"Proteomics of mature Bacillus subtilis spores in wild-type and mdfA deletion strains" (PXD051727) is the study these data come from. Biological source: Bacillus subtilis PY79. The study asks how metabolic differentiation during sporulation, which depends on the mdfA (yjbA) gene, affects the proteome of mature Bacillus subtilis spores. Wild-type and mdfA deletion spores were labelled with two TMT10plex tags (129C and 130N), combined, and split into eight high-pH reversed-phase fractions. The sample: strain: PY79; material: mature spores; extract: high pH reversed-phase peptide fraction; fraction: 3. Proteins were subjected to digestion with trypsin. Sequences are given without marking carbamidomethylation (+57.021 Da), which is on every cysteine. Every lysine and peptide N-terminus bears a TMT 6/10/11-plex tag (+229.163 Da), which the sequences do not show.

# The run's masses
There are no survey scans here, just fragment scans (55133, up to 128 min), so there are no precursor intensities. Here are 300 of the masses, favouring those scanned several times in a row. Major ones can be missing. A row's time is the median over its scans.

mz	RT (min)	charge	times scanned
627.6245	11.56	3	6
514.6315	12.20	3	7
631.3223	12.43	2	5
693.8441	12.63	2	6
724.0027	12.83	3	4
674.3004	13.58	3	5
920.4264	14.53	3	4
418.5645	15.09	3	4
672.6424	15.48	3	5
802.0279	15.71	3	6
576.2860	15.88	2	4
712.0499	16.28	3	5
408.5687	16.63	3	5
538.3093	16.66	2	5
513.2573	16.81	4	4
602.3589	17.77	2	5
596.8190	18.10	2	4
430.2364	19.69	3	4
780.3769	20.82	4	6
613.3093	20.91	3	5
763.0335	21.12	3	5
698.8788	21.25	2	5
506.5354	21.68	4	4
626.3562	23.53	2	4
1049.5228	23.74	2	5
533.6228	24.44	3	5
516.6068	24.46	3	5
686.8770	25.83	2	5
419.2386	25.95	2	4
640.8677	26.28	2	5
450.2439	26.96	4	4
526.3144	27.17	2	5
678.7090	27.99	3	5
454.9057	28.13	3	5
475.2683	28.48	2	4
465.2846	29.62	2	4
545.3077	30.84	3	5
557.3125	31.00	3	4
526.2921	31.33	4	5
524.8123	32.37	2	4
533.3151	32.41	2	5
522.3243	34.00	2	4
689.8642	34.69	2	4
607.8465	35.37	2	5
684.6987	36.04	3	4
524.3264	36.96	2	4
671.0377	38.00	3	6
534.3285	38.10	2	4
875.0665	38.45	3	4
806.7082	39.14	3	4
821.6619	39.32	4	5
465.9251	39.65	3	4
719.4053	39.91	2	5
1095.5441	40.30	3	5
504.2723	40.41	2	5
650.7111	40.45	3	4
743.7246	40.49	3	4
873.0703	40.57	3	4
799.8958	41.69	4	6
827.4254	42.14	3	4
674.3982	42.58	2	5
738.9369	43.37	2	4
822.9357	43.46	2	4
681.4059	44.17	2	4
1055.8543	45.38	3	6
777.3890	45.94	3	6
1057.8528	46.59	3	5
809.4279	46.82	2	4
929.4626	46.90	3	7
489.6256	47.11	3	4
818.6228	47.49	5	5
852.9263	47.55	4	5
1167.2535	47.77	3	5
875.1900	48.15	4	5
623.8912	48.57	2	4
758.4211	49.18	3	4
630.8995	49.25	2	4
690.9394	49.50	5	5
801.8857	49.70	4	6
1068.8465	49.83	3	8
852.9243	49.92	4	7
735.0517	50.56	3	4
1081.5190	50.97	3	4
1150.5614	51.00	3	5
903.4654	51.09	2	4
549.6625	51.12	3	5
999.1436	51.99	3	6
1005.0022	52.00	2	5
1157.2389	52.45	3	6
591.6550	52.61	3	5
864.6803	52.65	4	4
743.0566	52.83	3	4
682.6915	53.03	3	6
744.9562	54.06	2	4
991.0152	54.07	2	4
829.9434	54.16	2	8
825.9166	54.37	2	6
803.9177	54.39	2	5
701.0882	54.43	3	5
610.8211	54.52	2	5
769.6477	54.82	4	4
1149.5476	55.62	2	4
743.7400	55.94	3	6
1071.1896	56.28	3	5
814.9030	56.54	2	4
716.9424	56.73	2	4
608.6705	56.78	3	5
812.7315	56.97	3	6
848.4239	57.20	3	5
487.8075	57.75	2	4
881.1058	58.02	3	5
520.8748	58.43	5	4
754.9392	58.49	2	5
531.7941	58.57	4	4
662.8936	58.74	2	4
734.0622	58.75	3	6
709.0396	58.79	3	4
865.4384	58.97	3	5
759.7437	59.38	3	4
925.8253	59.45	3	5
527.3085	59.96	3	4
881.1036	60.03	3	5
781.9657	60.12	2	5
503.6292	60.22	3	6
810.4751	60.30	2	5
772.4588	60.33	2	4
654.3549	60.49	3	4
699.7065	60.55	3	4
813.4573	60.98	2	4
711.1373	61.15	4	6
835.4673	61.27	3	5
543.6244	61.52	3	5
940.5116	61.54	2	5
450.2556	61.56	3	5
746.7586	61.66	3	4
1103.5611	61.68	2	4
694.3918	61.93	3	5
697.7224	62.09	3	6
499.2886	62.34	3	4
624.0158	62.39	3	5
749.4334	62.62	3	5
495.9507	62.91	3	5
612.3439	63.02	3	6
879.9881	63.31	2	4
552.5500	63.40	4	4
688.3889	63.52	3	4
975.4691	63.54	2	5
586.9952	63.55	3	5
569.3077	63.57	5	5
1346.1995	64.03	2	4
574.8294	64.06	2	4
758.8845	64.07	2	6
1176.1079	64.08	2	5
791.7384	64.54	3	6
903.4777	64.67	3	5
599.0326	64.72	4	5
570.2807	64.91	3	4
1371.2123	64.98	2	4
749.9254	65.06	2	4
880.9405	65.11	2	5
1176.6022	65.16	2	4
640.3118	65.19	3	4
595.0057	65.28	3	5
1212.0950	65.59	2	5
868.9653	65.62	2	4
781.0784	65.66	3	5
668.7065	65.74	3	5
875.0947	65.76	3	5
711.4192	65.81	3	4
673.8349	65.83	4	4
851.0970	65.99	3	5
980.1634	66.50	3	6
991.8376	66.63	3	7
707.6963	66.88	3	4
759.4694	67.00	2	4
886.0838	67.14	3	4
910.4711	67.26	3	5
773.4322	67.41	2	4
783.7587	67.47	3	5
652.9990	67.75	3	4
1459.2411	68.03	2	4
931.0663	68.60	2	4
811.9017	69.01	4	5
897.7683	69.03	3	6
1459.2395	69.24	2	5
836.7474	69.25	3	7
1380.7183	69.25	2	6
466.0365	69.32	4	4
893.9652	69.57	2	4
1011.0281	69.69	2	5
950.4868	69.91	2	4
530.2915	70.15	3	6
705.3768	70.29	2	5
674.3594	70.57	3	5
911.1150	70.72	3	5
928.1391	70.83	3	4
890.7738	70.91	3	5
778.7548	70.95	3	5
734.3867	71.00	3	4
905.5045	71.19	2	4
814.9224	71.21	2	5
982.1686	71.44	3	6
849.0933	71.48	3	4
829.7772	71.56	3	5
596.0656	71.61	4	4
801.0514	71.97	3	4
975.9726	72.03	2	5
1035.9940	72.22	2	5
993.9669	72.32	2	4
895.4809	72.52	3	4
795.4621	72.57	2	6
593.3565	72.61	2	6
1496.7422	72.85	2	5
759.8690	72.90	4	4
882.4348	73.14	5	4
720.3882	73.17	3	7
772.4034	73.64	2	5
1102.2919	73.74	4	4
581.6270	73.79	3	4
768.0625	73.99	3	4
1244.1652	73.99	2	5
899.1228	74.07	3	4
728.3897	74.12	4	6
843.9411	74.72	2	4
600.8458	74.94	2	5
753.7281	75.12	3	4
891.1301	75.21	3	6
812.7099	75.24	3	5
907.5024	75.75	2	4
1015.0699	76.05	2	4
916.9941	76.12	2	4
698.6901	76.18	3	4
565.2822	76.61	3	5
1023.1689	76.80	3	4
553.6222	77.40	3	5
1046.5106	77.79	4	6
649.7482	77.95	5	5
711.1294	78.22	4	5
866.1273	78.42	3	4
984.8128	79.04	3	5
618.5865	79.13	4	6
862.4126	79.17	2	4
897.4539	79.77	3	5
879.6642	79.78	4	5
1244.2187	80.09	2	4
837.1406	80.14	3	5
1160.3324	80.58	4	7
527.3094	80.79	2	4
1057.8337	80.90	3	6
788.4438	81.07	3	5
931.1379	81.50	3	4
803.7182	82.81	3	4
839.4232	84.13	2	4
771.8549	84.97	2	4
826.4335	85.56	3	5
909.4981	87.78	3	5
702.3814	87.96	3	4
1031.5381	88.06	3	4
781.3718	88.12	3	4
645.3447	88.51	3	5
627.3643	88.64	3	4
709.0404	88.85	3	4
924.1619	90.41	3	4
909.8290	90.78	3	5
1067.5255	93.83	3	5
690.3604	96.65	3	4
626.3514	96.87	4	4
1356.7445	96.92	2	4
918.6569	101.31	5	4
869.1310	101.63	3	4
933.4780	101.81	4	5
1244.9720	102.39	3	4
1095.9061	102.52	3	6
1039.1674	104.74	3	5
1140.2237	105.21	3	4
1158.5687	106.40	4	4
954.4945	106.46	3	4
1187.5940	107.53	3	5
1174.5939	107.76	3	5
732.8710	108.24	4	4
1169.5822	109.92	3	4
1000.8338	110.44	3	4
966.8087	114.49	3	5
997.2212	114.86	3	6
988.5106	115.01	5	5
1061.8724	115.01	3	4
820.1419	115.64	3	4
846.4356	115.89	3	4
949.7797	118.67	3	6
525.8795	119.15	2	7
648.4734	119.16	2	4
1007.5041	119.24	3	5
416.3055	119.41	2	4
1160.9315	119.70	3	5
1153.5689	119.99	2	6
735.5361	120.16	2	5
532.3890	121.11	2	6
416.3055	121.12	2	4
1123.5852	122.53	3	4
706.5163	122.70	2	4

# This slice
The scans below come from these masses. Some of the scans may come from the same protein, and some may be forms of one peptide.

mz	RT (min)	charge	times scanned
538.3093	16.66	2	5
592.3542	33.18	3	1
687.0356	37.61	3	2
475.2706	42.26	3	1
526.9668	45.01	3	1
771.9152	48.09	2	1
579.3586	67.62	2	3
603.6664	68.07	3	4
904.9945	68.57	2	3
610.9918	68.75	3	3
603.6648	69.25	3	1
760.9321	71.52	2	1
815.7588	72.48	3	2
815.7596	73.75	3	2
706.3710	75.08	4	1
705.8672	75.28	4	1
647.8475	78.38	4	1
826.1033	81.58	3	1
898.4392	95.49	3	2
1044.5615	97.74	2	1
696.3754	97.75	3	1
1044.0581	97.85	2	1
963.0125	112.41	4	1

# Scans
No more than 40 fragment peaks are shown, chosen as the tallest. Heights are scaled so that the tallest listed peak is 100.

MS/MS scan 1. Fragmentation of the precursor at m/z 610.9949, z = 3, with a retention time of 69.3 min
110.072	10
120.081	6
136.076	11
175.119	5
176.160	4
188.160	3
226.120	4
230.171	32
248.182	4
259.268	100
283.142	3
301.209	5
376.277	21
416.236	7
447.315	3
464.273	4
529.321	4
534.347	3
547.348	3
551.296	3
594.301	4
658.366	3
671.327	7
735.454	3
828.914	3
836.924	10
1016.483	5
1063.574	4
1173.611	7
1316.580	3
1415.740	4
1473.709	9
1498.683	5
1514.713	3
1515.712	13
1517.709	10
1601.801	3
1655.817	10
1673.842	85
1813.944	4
Fragment ions: 376.277 = y1 +K, 447.315 = y2 +A, 534.347 = y3 +S, 1173.611 = y9, 1415.740 = y11 +LE, 416.236 = b2 +GE, 529.321 = b3 +L, 658.366 = b4 +E, 120.081 = imm F, 230.171 = tag ion
Candidate: GELEGINFGESAK + a sodium ion in place of a proton (+21.982 Da) (site open)
Confidence in the match: 0.40

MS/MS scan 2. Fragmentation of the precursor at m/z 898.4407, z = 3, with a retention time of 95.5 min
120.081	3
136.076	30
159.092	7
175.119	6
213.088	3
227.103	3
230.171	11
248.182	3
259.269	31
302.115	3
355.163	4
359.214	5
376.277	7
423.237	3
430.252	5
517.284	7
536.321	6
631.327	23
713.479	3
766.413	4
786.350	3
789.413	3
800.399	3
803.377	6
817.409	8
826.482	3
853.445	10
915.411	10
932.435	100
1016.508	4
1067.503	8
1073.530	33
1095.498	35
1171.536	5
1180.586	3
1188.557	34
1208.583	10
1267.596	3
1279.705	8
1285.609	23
Fragment ions: 175.119 = y1 +R, 423.237 = y3 +FT, 536.321 = y4 +I, 766.413 = y6 +TE, 853.445 = y7 +S, 1016.508 = y8 +Y, 1073.530 = y9 +G, 1188.557 = y10 +N[Deamidated], 1285.609 = y11 +P, 359.214 = b1 +E, 430.252 = b2 +A, 517.284 = b3 +S, 631.327 = b4 +N, 817.409 = b5 +W, 932.435 = b6 +D, 1095.498 = b7 +Y, 1208.583 = b8 +L, 1171.536 = y10-NH3, 1267.596 = y11-H2O, 915.411 = b6-NH3, 789.413 = a5, 1067.503 = a7, 1180.586 = a8, 213.088 = int. PN[Deamidated], 302.115 = int. WD, 120.081 = imm F, 136.076 = imm Y, 159.092 = imm W, 230.171 = tag ion
Candidate: EASNWDYLISPN[Deamidated]GYSTEIFTR
Confidence in the match: 0.99

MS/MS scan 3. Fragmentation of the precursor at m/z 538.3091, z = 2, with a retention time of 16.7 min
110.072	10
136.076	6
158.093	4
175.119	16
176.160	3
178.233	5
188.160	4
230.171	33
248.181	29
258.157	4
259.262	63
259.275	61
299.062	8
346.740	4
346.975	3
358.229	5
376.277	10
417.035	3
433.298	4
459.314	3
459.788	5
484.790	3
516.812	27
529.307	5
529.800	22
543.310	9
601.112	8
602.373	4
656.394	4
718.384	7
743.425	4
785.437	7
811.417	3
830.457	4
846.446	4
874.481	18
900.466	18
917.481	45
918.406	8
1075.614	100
Fragment ions: 175.119 = y1 +R, 718.384 = y7, 358.229 = b1 +Q, 543.310 = b3 +AN, 656.394 = b4 +L, 743.425 = b5 +S, 830.457 = b6 +S, 158.093 = y1-NH3, 529.307 = p-H2O(2+), 529.800 = p-NH3(2+), 1075.614 = p, 230.171 = tag ion
Candidate: QANLSSAR
Confidence in the match: 0.90

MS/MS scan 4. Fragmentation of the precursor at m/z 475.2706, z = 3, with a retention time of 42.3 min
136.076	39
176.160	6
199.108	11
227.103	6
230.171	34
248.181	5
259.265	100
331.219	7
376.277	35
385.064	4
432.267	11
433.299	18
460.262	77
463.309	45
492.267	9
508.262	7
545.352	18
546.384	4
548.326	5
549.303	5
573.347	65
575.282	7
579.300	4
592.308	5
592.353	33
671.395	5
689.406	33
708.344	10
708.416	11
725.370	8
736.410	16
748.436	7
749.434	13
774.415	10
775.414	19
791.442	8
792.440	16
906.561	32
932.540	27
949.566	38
Fragment ions: nothing assigned
Candidate: none found

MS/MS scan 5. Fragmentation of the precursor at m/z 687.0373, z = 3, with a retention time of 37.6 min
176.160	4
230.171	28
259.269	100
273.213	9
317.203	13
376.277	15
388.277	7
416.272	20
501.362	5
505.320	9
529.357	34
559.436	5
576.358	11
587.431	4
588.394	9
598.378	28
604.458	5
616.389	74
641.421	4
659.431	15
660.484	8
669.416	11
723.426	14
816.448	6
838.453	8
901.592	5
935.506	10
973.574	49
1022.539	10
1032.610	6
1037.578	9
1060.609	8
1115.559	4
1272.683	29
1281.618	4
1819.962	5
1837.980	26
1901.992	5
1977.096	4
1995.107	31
Fragment ions: 376.277 = y1 +K, 505.320 = y2 +E, 576.358 = y3 +A, 723.426 = y4 +F, 838.453 = y5 +D, 935.506 = y6 +P, 1022.539 = y7 +S, 587.431 = b1 +K, 1037.578 = b5, 973.574 = b5-CH4SO, 1060.609 = b6-CH4SO, 1272.683 = b8-CH4SO, 559.436 = a1, 660.484 = a2, 230.171 = tag ion
Candidate: KTM[Oxidation]SDSPDFAEK
Confidence in the match: 0.99

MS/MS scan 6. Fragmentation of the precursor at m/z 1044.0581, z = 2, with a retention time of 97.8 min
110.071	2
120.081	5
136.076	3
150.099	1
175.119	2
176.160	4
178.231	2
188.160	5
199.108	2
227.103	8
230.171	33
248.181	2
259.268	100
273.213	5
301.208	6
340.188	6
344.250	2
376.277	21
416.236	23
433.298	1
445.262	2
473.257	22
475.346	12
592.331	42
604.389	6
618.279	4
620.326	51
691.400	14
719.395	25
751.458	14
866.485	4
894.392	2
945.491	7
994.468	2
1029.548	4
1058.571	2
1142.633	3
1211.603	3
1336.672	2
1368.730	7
Fragment ions: 376.277 = y1 +K, 475.346 = y2 +V, 604.389 = y3 +E, 751.458 = y4 +F, 866.485 = y5 +D, 1029.548 = y6 +Y, 1142.633 = y7 +L, 1368.730 = y9 +PE, 301.208 = b1 +A, 416.236 = b2 +D, 473.257 = b3 +G, 620.326 = b4 +F, 719.395 = b5 +V, 945.491 = b7 +PE, 1058.571 = b8 +L, 1336.672 = b10 +YD, 273.213 = a1, 445.262 = a3, 592.331 = a4, 691.400 = a5, 199.108 = int. PE-CO, 227.103 = int. PE, 340.188 = int. PEL, 618.279 = int. PELYD, 120.081 = imm F, 136.076 = imm Y, 230.171 = tag ion
Candidate: ADGFVPELYDFEVK
Confidence in the match: 0.99

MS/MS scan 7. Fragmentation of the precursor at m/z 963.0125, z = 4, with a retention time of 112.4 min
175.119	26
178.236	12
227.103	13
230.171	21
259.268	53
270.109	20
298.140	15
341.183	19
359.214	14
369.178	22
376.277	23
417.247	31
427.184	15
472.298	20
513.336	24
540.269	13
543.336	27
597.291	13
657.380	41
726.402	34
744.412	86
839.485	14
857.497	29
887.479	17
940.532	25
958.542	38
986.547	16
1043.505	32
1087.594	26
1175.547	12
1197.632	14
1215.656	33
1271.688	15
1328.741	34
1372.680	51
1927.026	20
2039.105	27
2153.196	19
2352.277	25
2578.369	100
Fragment ions: 175.119 = y1 +R, 417.247 = y3 +IE, 1372.680 = y11, 2039.105 = y17, 2352.277 = y20 +AEL, 2578.369 = y22 +PE, 359.214 = b1 +E, 472.298 = b2 +I, 543.336 = b3 +A, 657.380 = b4 +N, 744.412 = b5 +S, 857.497 = b6 +I, 958.542 = b7 +T, 1271.688 = b10 +ANQ, 726.402 = b5-H2O, 839.485 = b6-H2O, 940.532 = b7-H2O, 227.103 = int. PE, 298.140 = int. PEA, 427.184 = int. PEAE, 540.269 = int. PEAEL, 230.171 = tag ion
Candidate: EIANSITANQPEAELIVLLIDERPEEVTDIER
Confidence in the match: 0.90

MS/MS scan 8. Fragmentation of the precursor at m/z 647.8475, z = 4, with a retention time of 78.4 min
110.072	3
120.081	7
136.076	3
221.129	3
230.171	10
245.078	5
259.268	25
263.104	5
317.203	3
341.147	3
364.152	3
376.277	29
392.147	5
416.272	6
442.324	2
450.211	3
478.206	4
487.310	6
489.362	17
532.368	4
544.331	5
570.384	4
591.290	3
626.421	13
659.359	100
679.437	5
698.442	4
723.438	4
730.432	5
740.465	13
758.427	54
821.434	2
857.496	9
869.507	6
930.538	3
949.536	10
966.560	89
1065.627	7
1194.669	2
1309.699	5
Fragment ions: 376.277 = y1 +K, 489.362 = y2 +I, 626.421 = y3 +H, 740.465 = y4 +N, 869.507 = y5 +E, 966.560 = y6 +P, 1065.627 = y7 +V, 1194.669 = y8 +E, 1309.699 = y9 +D, 317.203 = b1 +S, 416.272 = b2 +V, 487.310 = b3 +A, 544.331 = b4 +G, 659.359 = b5 +D, 758.427 = b6 +V, 857.496 = b7 +V, 723.438 = y4-NH3, 949.536 = y6-NH3, 730.432 = a6, 245.078 = int. DE, 263.104 = int. FD, 341.147 = int. PEN, 364.152 = int. TFD, 392.147 = int. FDE, 478.206 = int. PENH, 591.290 = int. PENHI, 110.072 = imm H, 120.081 = imm F, 230.171 = tag ion
Candidate: SVAGDVVSSTFDEVPENHIK
Confidence in the match: 0.99

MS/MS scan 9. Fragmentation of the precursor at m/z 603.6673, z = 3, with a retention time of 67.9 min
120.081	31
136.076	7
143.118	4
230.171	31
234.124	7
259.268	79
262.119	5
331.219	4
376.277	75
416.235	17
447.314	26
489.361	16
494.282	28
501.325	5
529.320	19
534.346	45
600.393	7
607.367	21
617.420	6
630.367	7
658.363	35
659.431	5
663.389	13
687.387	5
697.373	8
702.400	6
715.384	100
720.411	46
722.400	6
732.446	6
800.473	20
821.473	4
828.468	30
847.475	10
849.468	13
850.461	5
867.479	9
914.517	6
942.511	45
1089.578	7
Fragment ions: 376.277 = y1 +K, 447.314 = y2 +A, 534.346 = y3 +S, 663.389 = y4 +E, 720.411 = y5 +G, 867.479 = y6 +F, 416.235 = b2 +GE, 529.320 = b3 +L, 658.363 = b4 +E, 715.384 = b5 +G, 828.468 = b6 +I, 942.511 = b7 +N, 1089.578 = b8 +F, 702.400 = y5-H2O, 849.468 = y6-H2O, 850.461 = y6-NH3, 501.325 = a3, 630.367 = a4, 687.387 = a5, 800.473 = a6, 914.517 = a7, 234.124 = int. NF-CO, 262.119 = int. NF, 120.081 = imm F, 230.171 = tag ion
Candidate: GELEGINFGESAK
Confidence in the match: 0.99

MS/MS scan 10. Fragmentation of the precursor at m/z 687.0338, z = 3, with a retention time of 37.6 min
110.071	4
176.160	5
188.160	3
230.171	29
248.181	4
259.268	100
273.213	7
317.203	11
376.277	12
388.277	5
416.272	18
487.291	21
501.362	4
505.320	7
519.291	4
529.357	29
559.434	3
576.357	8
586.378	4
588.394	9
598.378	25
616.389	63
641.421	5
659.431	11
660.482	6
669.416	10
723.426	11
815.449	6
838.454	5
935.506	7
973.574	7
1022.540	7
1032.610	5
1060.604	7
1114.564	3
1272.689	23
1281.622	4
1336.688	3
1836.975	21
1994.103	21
The same precursor as scan 5 and at about the same time. Shared peaks include scan 5's y1, y2, y3, y4, y5, y6 and y7.
Fragment ions: 376.277 = y1 +K, 505.320 = y2 +E, 576.357 = y3 +A, 723.426 = y4 +F, 838.454 = y5 +D, 935.506 = y6 +P, 1022.540 = y7 +S, 519.291 = b5(2+), 1336.688 = b8 +SPD, 973.574 = b5-CH4SO, 1060.604 = b6-CH4SO, 1272.689 = b8-CH4SO, 559.434 = a1, 660.482 = a2, 230.171 = tag ion
Candidate: KTM[Oxidation]SDSPDFAEK
Confidence in the match: 0.90

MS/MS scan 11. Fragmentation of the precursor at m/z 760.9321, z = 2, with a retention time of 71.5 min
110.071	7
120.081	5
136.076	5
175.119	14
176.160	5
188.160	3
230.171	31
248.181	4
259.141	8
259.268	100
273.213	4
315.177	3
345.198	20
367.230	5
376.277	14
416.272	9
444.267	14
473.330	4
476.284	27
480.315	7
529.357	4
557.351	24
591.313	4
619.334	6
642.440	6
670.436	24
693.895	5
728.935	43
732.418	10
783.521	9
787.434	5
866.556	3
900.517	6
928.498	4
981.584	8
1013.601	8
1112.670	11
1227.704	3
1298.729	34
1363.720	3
Fragment ions: 175.119 = y1 +R, 476.284 = y4 +SIT, 591.313 = y5 +D, 345.198 = b1 +D, 444.267 = b2 +V, 557.351 = b3 +I, 670.436 = b4 +I, 783.521 = b5 +L, 259.141 = y2-NH3, 787.434 = y7-CH4SO, 900.517 = y8-CH4SO, 1013.601 = y9-CH4SO, 1112.670 = y10-CH4SO, 866.556 = b6-CH4SO, 981.584 = b7-CH4SO, 416.272 = a2, 529.357 = a3, 642.440 = a4, 728.935 = p-CH4SO(2+), 230.171 = tag ion
Candidate: DVIILM[Oxidation]DSITR
Confidence in the match: 0.99

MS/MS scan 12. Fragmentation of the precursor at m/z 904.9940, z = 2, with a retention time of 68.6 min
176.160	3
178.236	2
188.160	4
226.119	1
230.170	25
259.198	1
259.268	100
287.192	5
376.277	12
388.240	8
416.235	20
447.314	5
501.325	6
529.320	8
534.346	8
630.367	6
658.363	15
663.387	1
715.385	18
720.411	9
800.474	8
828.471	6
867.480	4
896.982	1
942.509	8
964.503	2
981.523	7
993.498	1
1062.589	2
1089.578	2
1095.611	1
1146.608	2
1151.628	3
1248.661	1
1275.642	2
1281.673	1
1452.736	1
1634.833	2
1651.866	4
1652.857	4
The same neutral mass as scan 9, in a different charge state. Recurring here: scan 9's b7, b8, y1, y2, y3, y4, y5 and y6.
Fragment ions: 376.277 = y1 +K, 447.314 = y2 +A, 534.346 = y3 +S, 663.387 = y4 +E, 720.411 = y5 +G, 867.480 = y6 +F, 981.523 = y7 +N, 1151.628 = y9 +GI, 287.192 = b1 +G, 416.235 = b2 +E, 529.320 = b3 +L, 658.363 = b4 +E, 715.385 = b5 +G, 828.471 = b6 +I, 942.509 = b7 +N, 1089.578 = b8 +F, 1146.608 = b9 +G, 1275.642 = b10 +E, 964.503 = y7-NH3, 259.198 = a1, 388.240 = a2, 501.325 = a3, 630.367 = a4, 800.474 = a6, 230.170 = tag ion
Candidate: GELEGINFGESAK
Confidence in the match: 0.99

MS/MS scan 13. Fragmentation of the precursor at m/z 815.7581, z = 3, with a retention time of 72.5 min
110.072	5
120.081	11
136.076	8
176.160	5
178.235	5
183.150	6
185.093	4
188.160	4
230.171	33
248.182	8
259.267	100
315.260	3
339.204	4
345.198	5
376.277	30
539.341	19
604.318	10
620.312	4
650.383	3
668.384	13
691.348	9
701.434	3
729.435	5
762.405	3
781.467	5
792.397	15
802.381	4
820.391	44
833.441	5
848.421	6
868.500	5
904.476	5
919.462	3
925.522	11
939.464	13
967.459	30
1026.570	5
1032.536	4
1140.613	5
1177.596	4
Fragment ions: 376.277 = y1 +K, 539.341 = y2 +Y, 668.384 = y3 +E, 781.467 = y4 +L, 868.500 = y5 +S, 925.522 = y6 +G, 1026.570 = y7 +T, 1140.613 = y8 +N, 604.318 = b4, 691.348 = b5 +S, 820.391 = b6 +E, 967.459 = b7 +F, 1177.596 = b9 +PL, 802.381 = b6-H2O, 792.397 = a6, 939.464 = a7, 339.204 = int. PLQ, 120.081 = imm F, 136.076 = imm Y, 230.171 = tag ion
Candidate: SGTESEFPLQNTGSLEYK
Confidence in the match: 0.99

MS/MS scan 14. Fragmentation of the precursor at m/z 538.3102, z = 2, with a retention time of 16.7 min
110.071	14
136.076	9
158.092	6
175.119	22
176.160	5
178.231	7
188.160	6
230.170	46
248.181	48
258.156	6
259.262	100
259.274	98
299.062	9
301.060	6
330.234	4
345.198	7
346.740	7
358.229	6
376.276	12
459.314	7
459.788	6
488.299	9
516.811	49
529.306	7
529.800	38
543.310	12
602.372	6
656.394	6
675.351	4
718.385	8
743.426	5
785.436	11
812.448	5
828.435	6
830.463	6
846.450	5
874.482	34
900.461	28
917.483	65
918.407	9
Same precursor as scan 3 and at about the same time. Recurring here: scan 3's b1, b3, b4, b5, b6, y1 and y7.
Fragment ions: 175.119 = y1 +R, 718.385 = y7, 358.229 = b1 +Q, 543.310 = b3 +AN, 656.394 = b4 +L, 743.426 = b5 +S, 830.463 = b6 +S, 158.092 = y1-NH3, 812.448 = b6-H2O, 330.234 = a1, 529.306 = p-H2O(2+), 529.800 = p-NH3(2+), 230.170 = tag ion
Candidate: QANLSSAR
Confidence in the match: 0.90

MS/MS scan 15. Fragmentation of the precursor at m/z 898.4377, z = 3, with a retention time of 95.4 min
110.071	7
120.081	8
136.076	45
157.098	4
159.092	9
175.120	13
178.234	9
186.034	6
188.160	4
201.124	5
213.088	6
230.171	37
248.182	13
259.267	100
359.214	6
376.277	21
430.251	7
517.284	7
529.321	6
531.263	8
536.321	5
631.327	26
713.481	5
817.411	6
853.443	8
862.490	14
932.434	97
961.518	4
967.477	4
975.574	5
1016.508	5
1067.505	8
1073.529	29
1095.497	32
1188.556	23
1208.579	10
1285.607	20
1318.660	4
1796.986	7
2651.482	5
The same precursor as scan 2 and at about the same time. The peaks in common include that scan's b8, y1, y4, y7, y8, y9, y10 and y11.
Fragment ions: 175.120 = y1 +R, 536.321 = y4 +IFT, 853.443 = y7 +STE, 1016.508 = y8 +Y, 1073.529 = y9 +G, 1188.556 = y10 +N[Deamidated], 1285.607 = y11 +P, 359.214 = b1 +E, 430.251 = b2 +A, 517.284 = b3 +S, 631.327 = b4 +N, 817.411 = b5 +W, 932.434 = b6 +D, 1095.497 = b7 +Y, 1208.579 = b8 +L, 1067.505 = a7, 201.124 = int. IS, 213.088 = int. PN[Deamidated], 120.081 = imm F, 136.076 = imm Y, 159.092 = imm W, 230.171 = tag ion
Candidate: EASNWDYLISPN[Deamidated]GYSTEIFTR
Confidence in the match: 0.90

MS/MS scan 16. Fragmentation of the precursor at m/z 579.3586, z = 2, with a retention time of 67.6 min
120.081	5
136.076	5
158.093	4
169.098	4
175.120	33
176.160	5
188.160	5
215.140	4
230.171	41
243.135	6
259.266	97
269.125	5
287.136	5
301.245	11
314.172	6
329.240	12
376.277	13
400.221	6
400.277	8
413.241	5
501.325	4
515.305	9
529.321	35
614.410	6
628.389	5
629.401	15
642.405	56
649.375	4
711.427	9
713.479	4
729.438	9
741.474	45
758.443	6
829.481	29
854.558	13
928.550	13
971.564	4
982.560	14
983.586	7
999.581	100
Fragment ions: 175.120 = y1 +R, 629.401 = y5, 758.443 = y6 +E, 829.481 = y7 +A, 329.240 = b1 +V, 400.277 = b2 +A, 529.321 = b3 +E, 642.405 = b4 +L, 741.474 = b5 +V, 854.558 = b6 +L, 158.093 = y1-NH3, 287.136 = y2-NH3, 400.221 = y3-NH3, 301.245 = a1, 501.325 = a3, 614.410 = a4, 713.479 = a5, 215.140 = int. EL-CO, 243.135 = int. EL, 314.172 = int. AEL, 413.241 = int. AELV, 230.171 = tag ion
Candidate: VAELVLER
Confidence in the match: 0.99

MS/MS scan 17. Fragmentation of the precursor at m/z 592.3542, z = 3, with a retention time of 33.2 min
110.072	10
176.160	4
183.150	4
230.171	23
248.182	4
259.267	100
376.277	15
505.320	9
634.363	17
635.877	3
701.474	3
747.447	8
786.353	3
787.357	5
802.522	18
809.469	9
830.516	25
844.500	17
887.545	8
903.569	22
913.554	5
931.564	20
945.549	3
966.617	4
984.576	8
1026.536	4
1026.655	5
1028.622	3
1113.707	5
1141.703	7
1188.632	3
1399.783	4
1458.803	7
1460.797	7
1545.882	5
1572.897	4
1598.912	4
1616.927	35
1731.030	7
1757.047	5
Fragment ions: 376.277 = y1 +K, 505.320 = y2 +E, 634.363 = y3 +E, 747.447 = y4 +I, 844.500 = y5 +P, 945.549 = y6 +T, 1188.632 = y9 +GGE, 701.474 = b3 +KGG, 830.516 = b4 +E, 931.564 = b5 +T, 1028.622 = b6 +P, 1141.703 = b7 +I, 635.877 = b8(2+) +E, 1399.783 = b9 +E, 913.554 = b5-H2O, 802.522 = a4, 903.569 = a5, 1113.707 = a7, 230.171 = tag ion
Candidate: KGGETPIEEK
Confidence in the match: 0.99

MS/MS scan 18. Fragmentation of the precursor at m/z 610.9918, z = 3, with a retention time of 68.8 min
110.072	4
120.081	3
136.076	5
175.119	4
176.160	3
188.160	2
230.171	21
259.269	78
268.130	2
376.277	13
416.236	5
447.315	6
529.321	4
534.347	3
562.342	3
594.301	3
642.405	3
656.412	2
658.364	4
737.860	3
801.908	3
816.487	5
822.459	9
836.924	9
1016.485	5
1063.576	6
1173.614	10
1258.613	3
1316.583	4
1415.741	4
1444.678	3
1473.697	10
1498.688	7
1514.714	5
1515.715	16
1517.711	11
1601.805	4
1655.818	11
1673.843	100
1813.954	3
Fragment ions: 376.277 = y1 +K, 447.315 = y2 +A, 534.347 = y3 +S, 1173.614 = y9, 1415.741 = y11 +LE, 416.236 = b2 +GE, 529.321 = b3 +L, 658.364 = b4 +E, 120.081 = imm F, 230.171 = tag ion
Candidate: GELEGINFGESAK with a sodium ion in place of a proton (+21.982 Da); the site is not settled
Confidence in the match: 0.40

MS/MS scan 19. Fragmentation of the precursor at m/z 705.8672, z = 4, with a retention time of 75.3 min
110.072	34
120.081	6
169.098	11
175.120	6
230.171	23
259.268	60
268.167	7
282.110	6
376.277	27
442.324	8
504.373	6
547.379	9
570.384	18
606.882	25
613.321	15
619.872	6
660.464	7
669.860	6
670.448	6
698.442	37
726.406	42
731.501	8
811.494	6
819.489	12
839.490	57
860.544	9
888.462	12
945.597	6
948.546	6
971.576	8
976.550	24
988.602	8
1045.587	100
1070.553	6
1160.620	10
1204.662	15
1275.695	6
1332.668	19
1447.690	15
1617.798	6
Fragment ions: 175.120 = y1 +R, 819.489 = y5, 1045.587 = y7 +PE, 1160.620 = y8 +D, 1332.668 = y10 +GD, 613.321 = b3 +YYG, 726.406 = b4 +L, 839.490 = b5 +L, 976.550 = b6 +H, 1204.662 = b8 +VE, 1275.695 = b9 +A, 811.494 = a5, 110.072 = imm H, 230.171 = tag ion
Candidate: YYGLLHVEAVNGDDPESAKER
Confidence in the match: 0.99

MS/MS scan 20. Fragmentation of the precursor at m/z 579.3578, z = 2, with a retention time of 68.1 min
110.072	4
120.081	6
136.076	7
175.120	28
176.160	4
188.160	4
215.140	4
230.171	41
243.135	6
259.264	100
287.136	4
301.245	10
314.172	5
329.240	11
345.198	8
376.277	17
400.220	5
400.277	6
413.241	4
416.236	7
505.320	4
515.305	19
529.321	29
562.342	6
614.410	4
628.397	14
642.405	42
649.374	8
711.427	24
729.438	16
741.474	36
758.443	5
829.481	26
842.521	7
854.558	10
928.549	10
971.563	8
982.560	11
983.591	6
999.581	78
Same precursor as scan 16. The peaks in common include scan 16's b2, b3, b4, b5, b6, y1, y6 and y7.
Fragment ions: 175.120 = y1 +R, 758.443 = y6, 829.481 = y7 +A, 329.240 = b1 +V, 400.277 = b2 +A, 529.321 = b3 +E, 642.405 = b4 +L, 741.474 = b5 +V, 854.558 = b6 +L, 287.136 = y2-NH3, 400.220 = y3-NH3, 301.245 = a1, 614.410 = a4, 314.172 = int. AEL, 413.241 = int. AELV, 230.171 = tag ion
Candidate: VAELVLER
Confidence in the match: 0.99

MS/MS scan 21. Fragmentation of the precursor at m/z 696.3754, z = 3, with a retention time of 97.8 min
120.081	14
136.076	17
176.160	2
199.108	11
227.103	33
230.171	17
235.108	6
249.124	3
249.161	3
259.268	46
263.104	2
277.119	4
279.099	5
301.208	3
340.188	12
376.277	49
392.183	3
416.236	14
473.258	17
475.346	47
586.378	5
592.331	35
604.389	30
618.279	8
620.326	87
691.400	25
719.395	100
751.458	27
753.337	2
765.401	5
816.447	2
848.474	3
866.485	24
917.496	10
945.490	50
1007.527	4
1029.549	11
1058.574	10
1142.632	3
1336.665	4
Same neutral mass as scan 6, at another charge and at about the same time. Shared peaks include that scan's b10, y1, y2, y3, y4, y5, y6 and y7.
Fragment ions: 376.277 = y1 +K, 475.346 = y2 +V, 604.389 = y3 +E, 751.458 = y4 +F, 866.485 = y5 +D, 1029.549 = y6 +Y, 1142.632 = y7 +L, 301.208 = b1 +A, 416.236 = b2 +D, 473.258 = b3 +G, 620.326 = b4 +F, 719.395 = b5 +V, 816.447 = b6 +P, 945.490 = b7 +E, 1058.574 = b8 +L, 1336.665 = b10 +YD, 586.378 = y3-H2O, 848.474 = y5-H2O, 592.331 = a4, 691.400 = a5, 917.496 = a7, 199.108 = int. PE-CO, 227.103 = int. PE, 235.108 = int. DF-CO, 249.124 = int. FE-CO, 263.104 = int. DF, 277.119 = int. FE, 279.099 = int. YD, 340.188 = int. PEL, 392.183 = int. LYD, 618.279 = int. PELYD, 120.081 = imm F, 136.076 = imm Y, 230.171 = tag ion
Candidate: ADGFVPELYDFEVK
Confidence in the match: 0.99

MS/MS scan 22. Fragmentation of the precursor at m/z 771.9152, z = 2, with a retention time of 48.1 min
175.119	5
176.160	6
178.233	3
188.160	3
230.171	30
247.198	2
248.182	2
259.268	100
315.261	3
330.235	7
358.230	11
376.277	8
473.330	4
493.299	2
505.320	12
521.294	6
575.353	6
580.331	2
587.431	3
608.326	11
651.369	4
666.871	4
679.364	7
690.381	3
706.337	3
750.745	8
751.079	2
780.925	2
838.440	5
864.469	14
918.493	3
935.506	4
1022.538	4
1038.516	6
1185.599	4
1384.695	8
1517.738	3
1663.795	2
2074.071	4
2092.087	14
Fragment ions: 376.277 = y1 +K, 505.320 = y2 +E, 864.469 = y5 +PFD, 935.506 = y6 +A, 1022.538 = y7 +S, 1185.599 = y8 +Y, 358.230 = b1 +Q, 521.294 = b2 +Y, 608.326 = b3 +S, 679.364 = b4 +A, 1038.516 = b7 +PFD, 330.235 = a1, 493.299 = a2, 580.331 = a3, 651.369 = a4, 230.171 = tag ion
Candidate: QYSAPFDEK
Confidence in the match: 0.99

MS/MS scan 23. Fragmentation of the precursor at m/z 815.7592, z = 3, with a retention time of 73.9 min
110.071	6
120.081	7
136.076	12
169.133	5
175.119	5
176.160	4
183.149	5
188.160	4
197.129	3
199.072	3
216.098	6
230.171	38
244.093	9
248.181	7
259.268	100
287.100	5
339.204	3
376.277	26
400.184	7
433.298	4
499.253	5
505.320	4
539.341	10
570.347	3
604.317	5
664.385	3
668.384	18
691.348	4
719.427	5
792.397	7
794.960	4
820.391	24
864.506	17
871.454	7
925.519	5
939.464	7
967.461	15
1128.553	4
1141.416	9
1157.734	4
Same precursor as scan 13. Shared peaks include that scan's b4, b5, b6, b7, y1, y2, y3 and y6.
Fragment ions: 376.277 = y1 +K, 539.341 = y2 +Y, 668.384 = y3 +E, 925.519 = y6 +GSL, 604.317 = b4, 691.348 = b5 +S, 820.391 = b6 +E, 967.461 = b7 +F, 792.397 = a6, 939.464 = a7, 339.204 = int. PLQ, 120.081 = imm F, 136.076 = imm Y, 230.171 = tag ion
Candidate: SGTESEFPLQNTGSLEYK
Confidence in the match: 0.90

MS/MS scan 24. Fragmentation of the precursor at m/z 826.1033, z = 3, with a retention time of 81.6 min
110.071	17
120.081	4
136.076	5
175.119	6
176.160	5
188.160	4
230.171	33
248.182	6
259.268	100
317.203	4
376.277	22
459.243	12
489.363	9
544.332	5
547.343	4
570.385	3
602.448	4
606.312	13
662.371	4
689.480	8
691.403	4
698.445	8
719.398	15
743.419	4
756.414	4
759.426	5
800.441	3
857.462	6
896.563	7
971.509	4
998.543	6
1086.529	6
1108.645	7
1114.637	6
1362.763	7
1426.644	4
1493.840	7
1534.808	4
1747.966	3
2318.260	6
Fragment ions: 376.277 = y1 +K, 489.363 = y2 +I, 602.448 = y3 +L, 689.480 = y4 +S, 459.243 = b2 +ND, 606.312 = b3 +F, 719.398 = b4 +L, 691.403 = a4, 110.071 = imm H, 120.081 = imm F, 230.171 = tag ion
Candidate: NDFLHNDNNEETISLIK via the M+2 peak
Confidence in the match: 0.55
Competing matches: NDFLHN[Deamidated]DNNEETISLIK via the M+1 peak (confidence 0.25)
A deamidated peptide is hard to tell from a heavier isotope of the unmodified one.

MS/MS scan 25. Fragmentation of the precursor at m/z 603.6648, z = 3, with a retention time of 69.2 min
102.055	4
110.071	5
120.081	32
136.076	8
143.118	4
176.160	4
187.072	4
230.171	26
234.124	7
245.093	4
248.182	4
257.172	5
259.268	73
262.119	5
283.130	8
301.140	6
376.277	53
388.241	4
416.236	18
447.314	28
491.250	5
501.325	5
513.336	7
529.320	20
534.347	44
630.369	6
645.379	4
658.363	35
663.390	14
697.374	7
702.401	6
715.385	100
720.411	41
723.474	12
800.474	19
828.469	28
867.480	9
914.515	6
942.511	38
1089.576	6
Same neutral mass as scan 12, in a different charge state. Shared peaks include scan 12's b7, b8, y1, y2, y3, y4, y5 and y6.
Fragment ions: 376.277 = y1 +K, 447.314 = y2 +A, 534.347 = y3 +S, 663.390 = y4 +E, 720.411 = y5 +G, 867.480 = y6 +F, 416.236 = b2 +GE, 529.320 = b3 +L, 658.363 = b4 +E, 715.385 = b5 +G, 828.469 = b6 +I, 942.511 = b7 +N, 1089.576 = b8 +F, 645.379 = y4-H2O, 702.401 = y5-H2O, 388.241 = a2, 501.325 = a3, 630.369 = a4, 800.474 = a6, 914.515 = a7, 187.072 = int. EG, 234.124 = int. NF-CO, 262.119 = int. NF, 102.055 = imm E, 120.081 = imm F, 230.171 = tag ion
Candidate: GELEGINFGESAK
Confidence in the match: 0.99

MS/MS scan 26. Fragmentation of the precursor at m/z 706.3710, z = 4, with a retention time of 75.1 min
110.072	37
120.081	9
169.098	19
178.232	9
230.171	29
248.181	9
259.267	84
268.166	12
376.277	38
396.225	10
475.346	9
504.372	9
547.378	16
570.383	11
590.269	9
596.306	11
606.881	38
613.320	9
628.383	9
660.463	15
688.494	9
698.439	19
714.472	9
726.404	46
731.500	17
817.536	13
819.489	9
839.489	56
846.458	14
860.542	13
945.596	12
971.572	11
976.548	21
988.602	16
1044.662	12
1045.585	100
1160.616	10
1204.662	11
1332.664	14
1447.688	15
Fragment ions: 819.489 = y5, 1045.585 = y7 +PE, 1160.616 = y8 +D, 1332.664 = y10 +GD, 1447.688 = y11 +N[Deamidated], 613.320 = b3 +YYG, 726.404 = b4 +L, 839.489 = b5 +L, 976.548 = b6 +H, 1204.662 = b8 +VE, 110.072 = imm H, 230.171 = tag ion
Candidate: YYGLLHVEAVN[Deamidated]GDDPESAKER via the M+1 peak
Confidence in the match: 0.70
Competing matches: YYGLLHVEAVNGDDPESAKER via the M+2 peak (confidence 0.20)
A deamidated peptide is hard to tell from a heavier isotope of the unmodified one.

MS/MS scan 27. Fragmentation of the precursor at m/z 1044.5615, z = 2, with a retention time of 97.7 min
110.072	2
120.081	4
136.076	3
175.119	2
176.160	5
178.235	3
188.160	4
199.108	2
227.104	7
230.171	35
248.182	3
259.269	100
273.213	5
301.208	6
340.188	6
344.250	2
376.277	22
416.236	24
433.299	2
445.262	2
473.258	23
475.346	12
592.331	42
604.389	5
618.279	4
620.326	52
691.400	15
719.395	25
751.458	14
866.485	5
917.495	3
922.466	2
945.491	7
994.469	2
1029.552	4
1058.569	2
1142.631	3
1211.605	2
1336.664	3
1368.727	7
Fragment ions: 376.277 = y1 +K, 475.346 = y2 +V, 604.389 = y3 +E, 751.458 = y4 +F, 866.485 = y5 +D, 1029.552 = y6 +Y, 1142.631 = y7 +L, 1368.727 = y9 +PE, 301.208 = b1 +A, 416.236 = b2 +D, 473.258 = b3 +G, 620.326 = b4 +F, 719.395 = b5 +V, 945.491 = b7 +PE, 1058.569 = b8 +L, 1336.664 = b10 +YD, 273.213 = a1, 445.262 = a3, 592.331 = a4, 691.400 = a5, 917.495 = a7, 199.108 = int. PE-CO, 227.104 = int. PE, 340.188 = int. PEL, 618.279 = int. PELYD, 120.081 = imm F, 136.076 = imm Y, 230.171 = tag ion
Candidate: ADGFVPELYDFEVK via the M+1 peak
Confidence in the match: 0.99

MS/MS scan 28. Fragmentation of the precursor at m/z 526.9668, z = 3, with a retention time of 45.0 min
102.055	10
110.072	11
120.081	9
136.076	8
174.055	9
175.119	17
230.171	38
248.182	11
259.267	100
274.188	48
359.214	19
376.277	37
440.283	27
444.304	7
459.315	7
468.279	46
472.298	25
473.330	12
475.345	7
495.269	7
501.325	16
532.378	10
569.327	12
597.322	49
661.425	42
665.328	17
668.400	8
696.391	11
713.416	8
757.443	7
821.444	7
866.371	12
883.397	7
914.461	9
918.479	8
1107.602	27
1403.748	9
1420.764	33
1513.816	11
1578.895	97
Fragment ions: 175.119 = y1 +R, 532.378 = y2 +K, 661.425 = y3 +E, 1107.602 = y7, 359.214 = b1 +E, 472.298 = b2 +I, 918.479 = b6, 444.304 = a2, 1578.895 = p, 102.055 = imm E, 120.081 = imm F, 230.171 = tag ion
Candidate: EIPFSN[Deamidated]EKR
Confidence in the match: 0.98

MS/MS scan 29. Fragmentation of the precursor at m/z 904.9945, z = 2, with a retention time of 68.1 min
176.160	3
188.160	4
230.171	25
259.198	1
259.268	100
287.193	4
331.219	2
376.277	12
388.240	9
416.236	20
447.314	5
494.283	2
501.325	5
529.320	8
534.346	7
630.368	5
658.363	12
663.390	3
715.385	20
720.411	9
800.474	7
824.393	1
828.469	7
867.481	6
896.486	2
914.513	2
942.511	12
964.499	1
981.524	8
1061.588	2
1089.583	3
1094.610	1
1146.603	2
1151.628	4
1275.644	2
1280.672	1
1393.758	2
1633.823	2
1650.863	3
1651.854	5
Same precursor as scan 12. Shared peaks include scan 12's y1, y2, y3, y4, y5, y6, y7 and y9.
Fragment ions: 376.277 = y1 +K, 447.314 = y2 +A, 534.346 = y3 +S, 663.390 = y4 +E, 720.411 = y5 +G, 867.481 = y6 +F, 981.524 = y7 +N, 1094.610 = y8 +I, 1151.628 = y9 +G, 1280.672 = y10 +E, 1393.758 = y11 +L, 287.193 = b1 +G, 416.236 = b2 +E, 529.320 = b3 +L, 658.363 = b4 +E, 715.385 = b5 +G, 828.469 = b6 +I, 942.511 = b7 +N, 1089.583 = b8 +F, 1146.603 = b9 +G, 1275.644 = b10 +E, 964.499 = y7-NH3, 259.198 = a1, 388.240 = a2, 501.325 = a3, 630.368 = a4, 800.474 = a6, 914.513 = a7, 1061.588 = a8, 896.486 = p-NH3(2+), 230.171 = tag ion
Candidate: GELEGINFGESAK
Confidence in the match: 0.99

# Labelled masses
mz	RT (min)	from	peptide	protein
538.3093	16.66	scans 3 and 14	QANLSSAR	rho
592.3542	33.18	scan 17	KGGETPIEEK	tagF
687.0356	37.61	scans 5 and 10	KTM[Oxidation]SDSPDFAEK	rho
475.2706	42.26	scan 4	unassigned	-
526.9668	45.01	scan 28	EIPFSN[Deamidated]EKR	tagF
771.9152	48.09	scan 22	QYSAPFDEK	tagF
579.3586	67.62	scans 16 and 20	VAELVLER	rho
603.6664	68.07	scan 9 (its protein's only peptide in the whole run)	GELEGINFGESAK	dapH (rests on one peptide)
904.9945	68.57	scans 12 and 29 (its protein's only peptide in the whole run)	GELEGINFGESAK	dapH (rests on one peptide)
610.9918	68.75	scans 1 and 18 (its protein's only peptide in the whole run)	GELEGINFGESAK with a sodium ion in place of a proton (+21.982 Da); the site is not settled (only a guess)	dapH, if the peptide is right (rests on one peptide)
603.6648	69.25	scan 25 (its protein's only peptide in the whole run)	GELEGINFGESAK	dapH (rests on one peptide)
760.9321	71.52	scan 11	DVIILM[Oxidation]DSITR	rho
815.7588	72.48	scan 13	SGTESEFPLQNTGSLEYK	tagF
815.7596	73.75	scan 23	SGTESEFPLQNTGSLEYK	tagF
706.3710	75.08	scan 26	YYGLLHVEAVN[Deamidated]GDDPESAKER via the M+1 peak (uncertain)	rho
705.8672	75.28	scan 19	YYGLLHVEAVNGDDPESAKER	rho
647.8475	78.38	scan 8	SVAGDVVSSTFDEVPENHIK	rho
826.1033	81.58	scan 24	NDFLHNDNNEETISLIK via the M+2 peak (uncertain)	tagF
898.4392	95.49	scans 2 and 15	EASNWDYLISPN[Deamidated]GYSTEIFTR	tagF
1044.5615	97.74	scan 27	ADGFVPELYDFEVK via the M+1 peak	tagF
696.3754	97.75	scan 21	ADGFVPELYDFEVK	tagF
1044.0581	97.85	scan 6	ADGFVPELYDFEVK	tagF
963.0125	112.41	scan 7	EIANSITANQPEAELIVLLIDERPEEVTDIER	rho

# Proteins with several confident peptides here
- Scans 2, 6, 13, 15, 17, 21, 22, 23, 24, 27 and 28: 7 peptides of Teichoic acid poly(glycerol phosphate) polymerase (tagF, P13485). These scans cover residues 73-90, 210-219, 236-249, 254-262, 421-429, 505-525 and 541-557 of its 746 residues.
- Scans 3, 5, 7, 8, 10, 11, 14, 16, 19, 20 and 26: 7 peptides of Transcription termination factor Rho (rho, Q03222). These scans cover residues 112-132, 189-248, 258-268, 384-395 and 419-426 of its 427 residues.